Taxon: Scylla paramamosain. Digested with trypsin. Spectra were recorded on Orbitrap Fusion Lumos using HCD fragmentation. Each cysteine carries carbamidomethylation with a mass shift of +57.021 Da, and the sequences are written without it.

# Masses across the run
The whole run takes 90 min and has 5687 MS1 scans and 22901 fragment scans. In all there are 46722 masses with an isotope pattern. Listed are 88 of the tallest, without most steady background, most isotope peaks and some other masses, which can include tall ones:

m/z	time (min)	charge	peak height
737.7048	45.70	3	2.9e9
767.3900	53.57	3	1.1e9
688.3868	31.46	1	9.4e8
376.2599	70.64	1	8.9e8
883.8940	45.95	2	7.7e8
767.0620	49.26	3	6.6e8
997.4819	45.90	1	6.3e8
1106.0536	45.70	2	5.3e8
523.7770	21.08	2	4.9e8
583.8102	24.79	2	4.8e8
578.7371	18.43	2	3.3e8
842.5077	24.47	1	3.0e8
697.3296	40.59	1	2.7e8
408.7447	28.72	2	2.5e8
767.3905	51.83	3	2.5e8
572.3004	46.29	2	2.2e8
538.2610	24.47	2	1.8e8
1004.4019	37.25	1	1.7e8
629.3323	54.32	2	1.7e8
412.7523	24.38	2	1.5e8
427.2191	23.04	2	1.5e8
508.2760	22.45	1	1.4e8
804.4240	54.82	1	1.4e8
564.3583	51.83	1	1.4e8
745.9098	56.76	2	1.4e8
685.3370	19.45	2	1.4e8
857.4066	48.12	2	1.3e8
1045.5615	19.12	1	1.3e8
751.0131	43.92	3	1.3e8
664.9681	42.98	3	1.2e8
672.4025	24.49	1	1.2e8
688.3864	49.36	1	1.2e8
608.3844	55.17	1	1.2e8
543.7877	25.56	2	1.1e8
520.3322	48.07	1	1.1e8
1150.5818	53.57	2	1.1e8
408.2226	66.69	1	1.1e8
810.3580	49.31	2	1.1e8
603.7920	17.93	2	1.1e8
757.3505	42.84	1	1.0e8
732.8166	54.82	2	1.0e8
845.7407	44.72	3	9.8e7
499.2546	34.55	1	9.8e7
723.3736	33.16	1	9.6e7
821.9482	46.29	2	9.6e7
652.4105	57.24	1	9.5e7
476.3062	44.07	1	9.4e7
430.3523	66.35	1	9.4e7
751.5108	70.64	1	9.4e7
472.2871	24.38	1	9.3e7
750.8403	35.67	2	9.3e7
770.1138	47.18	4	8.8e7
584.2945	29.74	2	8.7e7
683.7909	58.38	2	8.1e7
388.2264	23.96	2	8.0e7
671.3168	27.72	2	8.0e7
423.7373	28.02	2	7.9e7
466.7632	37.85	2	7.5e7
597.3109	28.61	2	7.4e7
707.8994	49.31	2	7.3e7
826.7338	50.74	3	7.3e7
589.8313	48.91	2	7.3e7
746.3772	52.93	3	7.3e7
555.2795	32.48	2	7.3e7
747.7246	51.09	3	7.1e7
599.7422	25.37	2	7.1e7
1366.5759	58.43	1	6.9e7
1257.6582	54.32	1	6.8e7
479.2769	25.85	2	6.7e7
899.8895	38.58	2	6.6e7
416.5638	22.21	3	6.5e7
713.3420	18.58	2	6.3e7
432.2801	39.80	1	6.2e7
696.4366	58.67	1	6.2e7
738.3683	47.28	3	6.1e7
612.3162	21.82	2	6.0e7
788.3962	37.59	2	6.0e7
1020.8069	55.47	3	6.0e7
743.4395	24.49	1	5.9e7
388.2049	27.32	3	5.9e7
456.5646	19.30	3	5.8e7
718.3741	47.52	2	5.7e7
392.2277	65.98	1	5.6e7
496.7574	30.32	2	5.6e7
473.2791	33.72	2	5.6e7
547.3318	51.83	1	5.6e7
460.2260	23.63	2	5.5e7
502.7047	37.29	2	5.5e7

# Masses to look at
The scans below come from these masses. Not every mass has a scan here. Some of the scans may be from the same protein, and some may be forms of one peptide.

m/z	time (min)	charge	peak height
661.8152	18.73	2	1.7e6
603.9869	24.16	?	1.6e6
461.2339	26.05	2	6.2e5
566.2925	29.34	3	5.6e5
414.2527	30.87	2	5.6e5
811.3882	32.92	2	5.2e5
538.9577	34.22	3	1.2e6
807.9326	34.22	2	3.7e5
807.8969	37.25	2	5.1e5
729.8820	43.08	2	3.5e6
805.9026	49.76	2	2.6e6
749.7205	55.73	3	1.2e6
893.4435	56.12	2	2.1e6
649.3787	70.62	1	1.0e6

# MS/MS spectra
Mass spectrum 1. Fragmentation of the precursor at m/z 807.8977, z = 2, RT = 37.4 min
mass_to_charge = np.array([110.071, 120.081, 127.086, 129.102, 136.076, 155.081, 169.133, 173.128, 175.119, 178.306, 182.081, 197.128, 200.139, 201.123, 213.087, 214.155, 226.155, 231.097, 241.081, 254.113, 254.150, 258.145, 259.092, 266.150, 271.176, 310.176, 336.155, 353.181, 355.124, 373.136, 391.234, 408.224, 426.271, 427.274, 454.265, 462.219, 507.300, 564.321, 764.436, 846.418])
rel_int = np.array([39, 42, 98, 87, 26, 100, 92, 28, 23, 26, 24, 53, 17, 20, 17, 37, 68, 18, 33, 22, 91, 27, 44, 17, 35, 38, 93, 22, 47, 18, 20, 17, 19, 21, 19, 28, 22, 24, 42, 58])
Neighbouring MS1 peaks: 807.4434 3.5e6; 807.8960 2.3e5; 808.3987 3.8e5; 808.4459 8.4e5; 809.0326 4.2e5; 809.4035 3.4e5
Best candidate: EENLPSVPSSIGEEK
ID confidence: good
From: hydroxyacylglutathione hydrolase (O3P69_005610, A0AAW0UA64)
Fragment annotation: y1-H2O = 129.102 | a2 = 231.097 | b2-H2O = 241.081 | y2-H2O = 258.145 | b2 = 259.092 | b3-H2O = 355.124 | b3 = 373.136 | y4 = 462.219 | y8 = 846.418

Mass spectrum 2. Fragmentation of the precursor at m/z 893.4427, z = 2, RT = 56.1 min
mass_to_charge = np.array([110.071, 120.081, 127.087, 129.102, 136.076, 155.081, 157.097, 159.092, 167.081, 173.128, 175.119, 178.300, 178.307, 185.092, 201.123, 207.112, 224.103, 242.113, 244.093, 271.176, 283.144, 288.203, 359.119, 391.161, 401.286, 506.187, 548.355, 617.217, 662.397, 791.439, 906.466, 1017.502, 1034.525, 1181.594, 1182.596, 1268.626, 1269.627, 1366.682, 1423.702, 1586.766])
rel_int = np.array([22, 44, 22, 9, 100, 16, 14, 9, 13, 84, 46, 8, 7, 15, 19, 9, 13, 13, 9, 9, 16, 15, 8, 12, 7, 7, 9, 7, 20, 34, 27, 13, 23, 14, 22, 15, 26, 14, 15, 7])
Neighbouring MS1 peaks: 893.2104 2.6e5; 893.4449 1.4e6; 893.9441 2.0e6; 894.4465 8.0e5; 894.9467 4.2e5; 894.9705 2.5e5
Best candidate: SIYGPSFQDENFILR
ID confidence: firm
From: Peptidyl-prolyl cis-trans isomerase (O3P69_020295, A0AAW0SKH6)
Fragment annotation: F immonium = 120.081 | internal-GP-CO = 127.087 | Y immonium = 136.076 | internal-GP = 155.081 | internal-PS-CO = 157.097 | internal-PS-H2O = 167.081 | a2 = 173.128 | y1 = 175.119 | internal-PS = 185.092 | b2 = 201.123 | internal-GPS-H2O = 224.103 | internal-GPS = 242.113 | internal-QD = 244.093 | y2-NH3 = 271.176 | y2 = 288.203 | internal-DEN = 359.119 | internal-FQD = 391.161 | y3 = 401.286 | internal-DENF = 506.187 | y4 = 548.355 | y5 = 662.397 | y6 = 791.439 | y7 = 906.466 | y8-NH3 = 1017.502 | y8 = 1034.525 | y9 = 1181.594 | y10 = 1268.626

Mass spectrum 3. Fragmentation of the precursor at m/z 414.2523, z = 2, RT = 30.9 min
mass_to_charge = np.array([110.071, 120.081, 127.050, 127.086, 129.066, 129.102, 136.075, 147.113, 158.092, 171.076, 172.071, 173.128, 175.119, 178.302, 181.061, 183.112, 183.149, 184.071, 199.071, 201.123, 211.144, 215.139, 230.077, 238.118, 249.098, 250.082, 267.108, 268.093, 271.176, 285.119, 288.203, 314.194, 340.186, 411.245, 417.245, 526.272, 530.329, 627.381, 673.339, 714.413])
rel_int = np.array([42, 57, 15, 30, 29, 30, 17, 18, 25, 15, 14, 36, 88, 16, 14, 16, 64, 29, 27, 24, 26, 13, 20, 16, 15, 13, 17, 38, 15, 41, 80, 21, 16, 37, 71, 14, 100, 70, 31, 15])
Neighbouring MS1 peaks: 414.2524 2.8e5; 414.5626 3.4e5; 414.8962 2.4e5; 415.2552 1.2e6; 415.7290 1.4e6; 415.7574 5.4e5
Best candidate: LSPIELR
ID confidence: firm
From: Acyl-coenzyme A oxidase (O3P69_004757, A0AAW0UCF2)
Fragment annotation: y1-NH3 = 158.092 | a2 = 173.128 | y1 = 175.119 | b2-H2O = 183.112 | internal-PI-CO = 183.149 | b2 = 201.123 | internal-PI = 211.144 | y2-NH3 = 271.176 | y2 = 288.203 | y5^2 = 314.194 | internal-PIE = 340.186 | y3 = 417.245 | y4 = 530.329 | y5 = 627.381 | y6 = 714.413

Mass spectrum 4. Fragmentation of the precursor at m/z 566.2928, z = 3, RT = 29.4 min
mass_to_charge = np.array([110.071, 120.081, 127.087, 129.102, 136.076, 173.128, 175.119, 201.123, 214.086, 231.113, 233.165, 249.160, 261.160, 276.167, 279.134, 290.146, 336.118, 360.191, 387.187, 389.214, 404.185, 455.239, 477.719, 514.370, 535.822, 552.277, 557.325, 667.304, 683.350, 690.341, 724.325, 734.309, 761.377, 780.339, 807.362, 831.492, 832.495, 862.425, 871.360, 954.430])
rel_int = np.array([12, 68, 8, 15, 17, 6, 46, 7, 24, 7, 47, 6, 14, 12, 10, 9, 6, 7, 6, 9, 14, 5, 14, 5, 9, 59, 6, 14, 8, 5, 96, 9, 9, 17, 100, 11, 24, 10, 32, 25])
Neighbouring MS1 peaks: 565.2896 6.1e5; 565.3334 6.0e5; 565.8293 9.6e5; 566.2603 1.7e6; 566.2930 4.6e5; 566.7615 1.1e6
Best candidate: FGLHVEPNNTAIQEK
ID confidence: tentative
From: hydroxyacylglutathione hydrolase (O3P69_005610, A0AAW0UA64), if the peptide is right
Fragment annotation: H immonium = 110.071 | F immonium = 120.081 | y1-H2O = 129.102 | y3-NH3 = 387.187 | b4 = 455.239 | b6 = 683.350 | y12^2 = 690.341

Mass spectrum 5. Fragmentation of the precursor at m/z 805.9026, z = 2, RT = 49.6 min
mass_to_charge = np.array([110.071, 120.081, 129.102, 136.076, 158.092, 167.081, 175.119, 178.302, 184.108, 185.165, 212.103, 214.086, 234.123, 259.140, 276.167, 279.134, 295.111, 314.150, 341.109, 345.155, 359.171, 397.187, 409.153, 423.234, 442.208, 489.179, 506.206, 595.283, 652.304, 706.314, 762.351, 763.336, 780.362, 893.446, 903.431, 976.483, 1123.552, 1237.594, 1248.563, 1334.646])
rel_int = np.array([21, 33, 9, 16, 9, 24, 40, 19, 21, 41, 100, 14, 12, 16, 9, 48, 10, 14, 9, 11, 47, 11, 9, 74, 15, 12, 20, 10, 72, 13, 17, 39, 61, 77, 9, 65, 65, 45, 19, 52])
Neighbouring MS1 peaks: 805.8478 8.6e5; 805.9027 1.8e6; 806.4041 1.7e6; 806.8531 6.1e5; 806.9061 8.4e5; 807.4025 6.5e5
Best candidate: VIPNFM(ox)IQGGDFTR
ID confidence: firm
From: Peptidyl-prolyl cis-trans isomerase (O3P69_020295, A0AAW0SKH6)
Fragment annotation: F immonium = 120.081 | y1-NH3 = 158.092 | y1 = 175.119 | internal-PN-CO = 184.108 | a2 = 185.165 | internal-PN = 212.103 | y2-NH3 = 259.140 | y2 = 276.167 | internal-FM(ox) = 295.111 | internal-PNF = 359.171 | internal-NFM(ox) = 409.153 | y3 = 423.234 | internal-PNFM(ox) = 506.206 | y5 = 595.283 | y6 = 652.304 | y7-H2O = 762.351 | y7-NH3 = 763.336 | y7 = 780.362 | y8 = 893.446 | y9-CH4SO = 976.483 | y10-CH4SO = 1123.552 | y11-CH4SO = 1237.594 | y12-CH4SO = 1334.646

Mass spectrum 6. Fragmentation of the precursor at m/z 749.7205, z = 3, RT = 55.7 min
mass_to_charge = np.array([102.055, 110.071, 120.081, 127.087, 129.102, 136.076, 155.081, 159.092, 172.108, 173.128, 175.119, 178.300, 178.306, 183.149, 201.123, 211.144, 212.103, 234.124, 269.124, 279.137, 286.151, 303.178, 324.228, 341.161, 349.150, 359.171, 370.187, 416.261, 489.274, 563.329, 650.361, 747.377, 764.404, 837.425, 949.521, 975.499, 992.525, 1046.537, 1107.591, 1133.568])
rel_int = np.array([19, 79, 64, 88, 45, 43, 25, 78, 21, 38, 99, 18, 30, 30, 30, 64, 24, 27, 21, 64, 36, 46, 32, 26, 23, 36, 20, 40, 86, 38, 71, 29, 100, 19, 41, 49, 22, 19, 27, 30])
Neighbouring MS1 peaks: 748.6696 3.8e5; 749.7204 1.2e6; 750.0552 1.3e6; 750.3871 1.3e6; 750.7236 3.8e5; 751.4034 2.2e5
Best candidate: LGPGWTGVSIESAGK(carb)NSFIQR
ID confidence: tentative
From: DnaJ homolog subfamily C member 10 (O3P69_013691, A0AAW0SR35), if the peptide is right
Fragment annotation: E immonium = 102.055 | F immonium = 120.081 | internal-GP-CO = 127.087 | internal-GP = 155.081 | W immonium = 159.092 | internal-SI-CO = 173.128 | y1 = 175.119 | internal-SI = 201.123 | internal-GPG = 212.103 | y2-NH3 = 286.151 | y2 = 303.178 | internal-PGW = 341.161 | internal-NSF = 349.150 | y3 = 416.261 | y4 = 563.329 | y5 = 650.361 | y6-NH3 = 747.377 | y6 = 764.404 | b9-H2O = 837.425 | y8-NH3 = 975.499 | y8 = 992.525 | y9-NH3 = 1046.537 | y10-NH3 = 1133.568

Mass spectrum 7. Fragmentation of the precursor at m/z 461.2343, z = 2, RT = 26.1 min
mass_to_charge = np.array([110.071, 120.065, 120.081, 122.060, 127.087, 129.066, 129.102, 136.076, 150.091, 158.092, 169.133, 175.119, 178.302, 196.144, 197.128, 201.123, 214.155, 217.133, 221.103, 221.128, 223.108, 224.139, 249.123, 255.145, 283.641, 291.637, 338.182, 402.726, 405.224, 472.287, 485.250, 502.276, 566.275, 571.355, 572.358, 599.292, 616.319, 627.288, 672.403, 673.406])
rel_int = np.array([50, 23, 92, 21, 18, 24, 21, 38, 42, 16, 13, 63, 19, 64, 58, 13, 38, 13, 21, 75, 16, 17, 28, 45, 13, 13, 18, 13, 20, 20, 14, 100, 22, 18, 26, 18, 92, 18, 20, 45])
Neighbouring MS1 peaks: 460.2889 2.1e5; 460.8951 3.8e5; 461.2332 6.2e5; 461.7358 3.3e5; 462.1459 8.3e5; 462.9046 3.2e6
Best candidate: QINPFM(ox)R
ID confidence: speculative
From: hydroxyacylglutathione hydrolase (O3P69_005610, A0AAW0UA64), if the peptide is right
Fragment annotation: F immonium = 120.081 | y1-NH3 = 158.092 | y1 = 175.119 | a2 = 214.155 | b2-H2O = 224.139 | y4^2 = 283.641 | b3-H2O = 338.182 | y3-CH4SO = 405.224 | y4-CH4SO = 502.276 | y4 = 566.275 | y5-CH4SO = 616.319

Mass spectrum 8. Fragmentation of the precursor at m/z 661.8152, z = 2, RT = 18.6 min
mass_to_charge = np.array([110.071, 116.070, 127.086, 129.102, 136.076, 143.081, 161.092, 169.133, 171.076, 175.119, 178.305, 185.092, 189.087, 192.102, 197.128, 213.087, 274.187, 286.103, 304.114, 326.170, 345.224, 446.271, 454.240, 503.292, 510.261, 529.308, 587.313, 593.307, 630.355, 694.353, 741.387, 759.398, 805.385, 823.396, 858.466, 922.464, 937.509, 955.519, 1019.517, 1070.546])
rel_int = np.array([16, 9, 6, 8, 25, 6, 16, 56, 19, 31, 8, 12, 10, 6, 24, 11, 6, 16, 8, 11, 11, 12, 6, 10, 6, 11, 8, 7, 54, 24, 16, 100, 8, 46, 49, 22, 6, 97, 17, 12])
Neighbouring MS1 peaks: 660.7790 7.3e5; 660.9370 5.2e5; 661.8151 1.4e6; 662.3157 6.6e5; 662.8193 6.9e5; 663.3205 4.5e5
Best candidate: TSDPVETM(ox)TAVR
ID confidence: firm
From: hydroxyacylglutathione hydrolase (O3P69_005610, A0AAW0UA64)
Fragment annotation: a2 = 161.092 | b2-H2O = 171.076 | y1 = 175.119 | b2 = 189.087 | y2 = 274.187 | b3-H2O = 286.103 | b3 = 304.114 | internal-PVE = 326.170 | y3 = 345.224 | y4 = 446.271 | y9^2 = 510.261 | y5-CH4SO = 529.308 | y5 = 593.307 | y6-CH4SO = 630.355 | y6 = 694.353 | y7-CH4SO = 759.398 | y7-H2O = 805.385 | y7 = 823.396 | y8-CH4SO = 858.466 | y8 = 922.464 | y9-CH4SO = 955.519 | y9 = 1019.517 | y10-CH4SO = 1070.546

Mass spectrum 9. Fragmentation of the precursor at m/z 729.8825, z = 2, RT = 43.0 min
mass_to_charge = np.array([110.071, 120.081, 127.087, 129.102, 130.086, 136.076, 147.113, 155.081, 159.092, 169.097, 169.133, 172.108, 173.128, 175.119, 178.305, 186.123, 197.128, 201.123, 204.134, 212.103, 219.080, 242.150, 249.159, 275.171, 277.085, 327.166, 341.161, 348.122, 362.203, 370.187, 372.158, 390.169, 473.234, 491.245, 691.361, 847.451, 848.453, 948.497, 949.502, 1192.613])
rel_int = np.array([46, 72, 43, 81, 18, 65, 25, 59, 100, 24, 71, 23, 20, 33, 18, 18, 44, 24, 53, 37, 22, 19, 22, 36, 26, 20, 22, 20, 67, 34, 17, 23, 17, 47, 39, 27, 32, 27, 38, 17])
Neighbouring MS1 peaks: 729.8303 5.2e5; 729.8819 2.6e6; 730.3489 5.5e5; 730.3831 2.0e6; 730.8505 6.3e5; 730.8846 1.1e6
Best candidate: LGPGWTGVSIESAGK
ID confidence: firm
From: DnaJ homolog subfamily C member 10 (O3P69_013691, A0AAW0SR35)
Fragment annotation: y1-H2O = 129.102 | y1-NH3 = 130.086 | y1 = 147.113 | W immonium = 159.092 | y2-H2O = 186.123 | y2 = 204.134 | internal-GPG = 212.103 | y3 = 275.171 | internal-PGW = 341.161 | y4 = 362.203 | y5-H2O = 473.234 | y5 = 491.245 | y7 = 691.361 | y9 = 847.451 | y10 = 948.497

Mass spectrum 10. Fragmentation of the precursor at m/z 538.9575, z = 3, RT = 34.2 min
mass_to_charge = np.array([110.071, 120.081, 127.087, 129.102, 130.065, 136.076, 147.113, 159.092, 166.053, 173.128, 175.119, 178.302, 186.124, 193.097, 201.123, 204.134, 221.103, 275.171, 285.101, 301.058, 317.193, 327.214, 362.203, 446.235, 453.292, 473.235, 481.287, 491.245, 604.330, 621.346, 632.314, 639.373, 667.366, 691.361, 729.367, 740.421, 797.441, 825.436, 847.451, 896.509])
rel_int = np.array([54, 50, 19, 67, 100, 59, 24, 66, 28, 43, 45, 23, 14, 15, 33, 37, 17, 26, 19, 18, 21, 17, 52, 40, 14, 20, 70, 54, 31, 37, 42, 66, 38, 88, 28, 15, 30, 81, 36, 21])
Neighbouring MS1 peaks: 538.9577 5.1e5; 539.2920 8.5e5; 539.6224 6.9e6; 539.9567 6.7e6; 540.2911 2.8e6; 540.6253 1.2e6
Relative to scan 9, this peptide measures about 156.10 Da heavier. Recurring here: scan 9's y1, y2, y3, y4, y5, y7 and y9.
Best candidate: RLGPGWTGVSIESAGK
ID confidence: firm
From: DnaJ homolog subfamily C member 10 (O3P69_013691, A0AAW0SR35)
Fragment annotation: b2-NH3^2 = 127.087 | y1-H2O = 129.102 | y1 = 147.113 | W immonium = 159.092 | internal-SI-CO = 173.128 | y2-H2O = 186.124 | internal-SI = 201.123 | y2 = 204.134 | y3 = 275.171 | b3 = 327.214 | y4 = 362.203 | a5 = 453.292 | y5-H2O = 473.235 | b5 = 481.287 | y5 = 491.245 | y6 = 604.330 | a6 = 639.373 | b6 = 667.366 | y7 = 691.361 | a8 = 797.441 | b8 = 825.436 | y9 = 847.451
Looks chimeric with: M(ox)HGLTVDDPWEAAR, 3+, precursor 538.58. Ions: y1 = 175.119 | b2 = 285.101 | y3 = 317.193 | y4 = 446.235 | y5 = 632.314 | y6 = 729.367

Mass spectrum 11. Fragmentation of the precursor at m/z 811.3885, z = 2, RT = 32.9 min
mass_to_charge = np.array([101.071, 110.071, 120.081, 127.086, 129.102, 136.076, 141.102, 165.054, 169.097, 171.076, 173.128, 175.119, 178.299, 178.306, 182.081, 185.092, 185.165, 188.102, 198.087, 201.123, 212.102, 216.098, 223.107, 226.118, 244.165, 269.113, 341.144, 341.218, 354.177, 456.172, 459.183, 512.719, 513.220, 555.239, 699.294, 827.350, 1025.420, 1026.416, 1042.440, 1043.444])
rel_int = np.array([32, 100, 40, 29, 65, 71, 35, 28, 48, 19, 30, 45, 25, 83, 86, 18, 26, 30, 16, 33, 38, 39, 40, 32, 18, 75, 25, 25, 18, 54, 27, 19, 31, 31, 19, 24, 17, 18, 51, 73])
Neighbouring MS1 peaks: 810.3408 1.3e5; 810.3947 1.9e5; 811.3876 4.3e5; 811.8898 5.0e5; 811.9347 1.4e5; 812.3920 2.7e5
Best candidate: NTQDKPNEDVVISY
ID confidence: good
From: Peptidyl-prolyl cis-trans isomerase (O3P69_020295, A0AAW0SKH6)
Fragment annotation: Q immonium = 101.071 | Y immonium = 136.076 | y1 = 182.081 | a2 = 188.102 | b2-H2O = 198.087 | b2 = 216.098 | y2 = 269.113 | internal-PNE = 341.144 | internal-PNED = 456.172 | b4 = 459.183 | b9-H2O^2 = 512.719 | internal-PNEDV = 555.239 | b9-NH3 = 1025.420 | b9-NH3 isotope = 1026.416 | b9 = 1042.440

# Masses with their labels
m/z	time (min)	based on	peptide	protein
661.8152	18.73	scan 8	TSDPVETM(ox)TAVR	hydroxyacylglutathione hydrolase (A0AAW0UA64)
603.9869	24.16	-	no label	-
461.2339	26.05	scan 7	QINPFM(ox)R (only a guess)	hydroxyacylglutathione hydrolase (A0AAW0UA64), if the peptide is right
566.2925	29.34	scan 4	FGLHVEPNNTAIQEK (uncertain)	hydroxyacylglutathione hydrolase (A0AAW0UA64), if the peptide is right
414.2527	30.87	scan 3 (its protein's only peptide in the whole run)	LSPIELR	Acyl-coenzyme A oxidase (A0AAW0UCF2) (rests on one peptide)
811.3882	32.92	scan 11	NTQDKPNEDVVISY	Peptidyl-prolyl cis-trans isomerase (A0AAW0SKH6)
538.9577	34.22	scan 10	RLGPGWTGVSIESAGK	DnaJ homolog subfamily C member 10 (A0AAW0SR35)
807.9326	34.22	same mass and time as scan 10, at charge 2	RLGPGWTGVSIESAGK	DnaJ homolog subfamily C member 10 (A0AAW0SR35)
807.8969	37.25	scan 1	EENLPSVPSSIGEEK	hydroxyacylglutathione hydrolase (A0AAW0UA64)
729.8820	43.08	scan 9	LGPGWTGVSIESAGK	DnaJ homolog subfamily C member 10 (A0AAW0SR35)
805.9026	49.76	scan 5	VIPNFM(ox)IQGGDFTR	Peptidyl-prolyl cis-trans isomerase (A0AAW0SKH6)
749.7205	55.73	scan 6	LGPGWTGVSIESAGK(carb)NSFIQR (only a guess)	DnaJ homolog subfamily C member 10 (A0AAW0SR35), if the peptide is right
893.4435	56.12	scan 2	SIYGPSFQDENFILR	Peptidyl-prolyl cis-trans isomerase (A0AAW0SKH6)
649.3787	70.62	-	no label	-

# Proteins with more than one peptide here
- Scans 1 and 8: 2 peptides of hydroxyacylglutathione hydrolase (O3P69_005610, A0AAW0UA64). These scans cover residues 252-266 and 285-296 of its 306 residues. Scans 4 and 7 may belong here too.
- Scans 2, 5 and 11: 3 peptides of Peptidyl-prolyl cis-trans isomerase (O3P69_020295, A0AAW0SKH6). These scans cover residues 88-101, 109-123 and 180-193 of its 222 residues.
- Scans 9 and 10: 2 peptides of DnaJ homolog subfamily C member 10 (O3P69_013691, A0AAW0SR35). These scans cover residues 144-159 of its 1078 residues. Scan 6 may belong here too.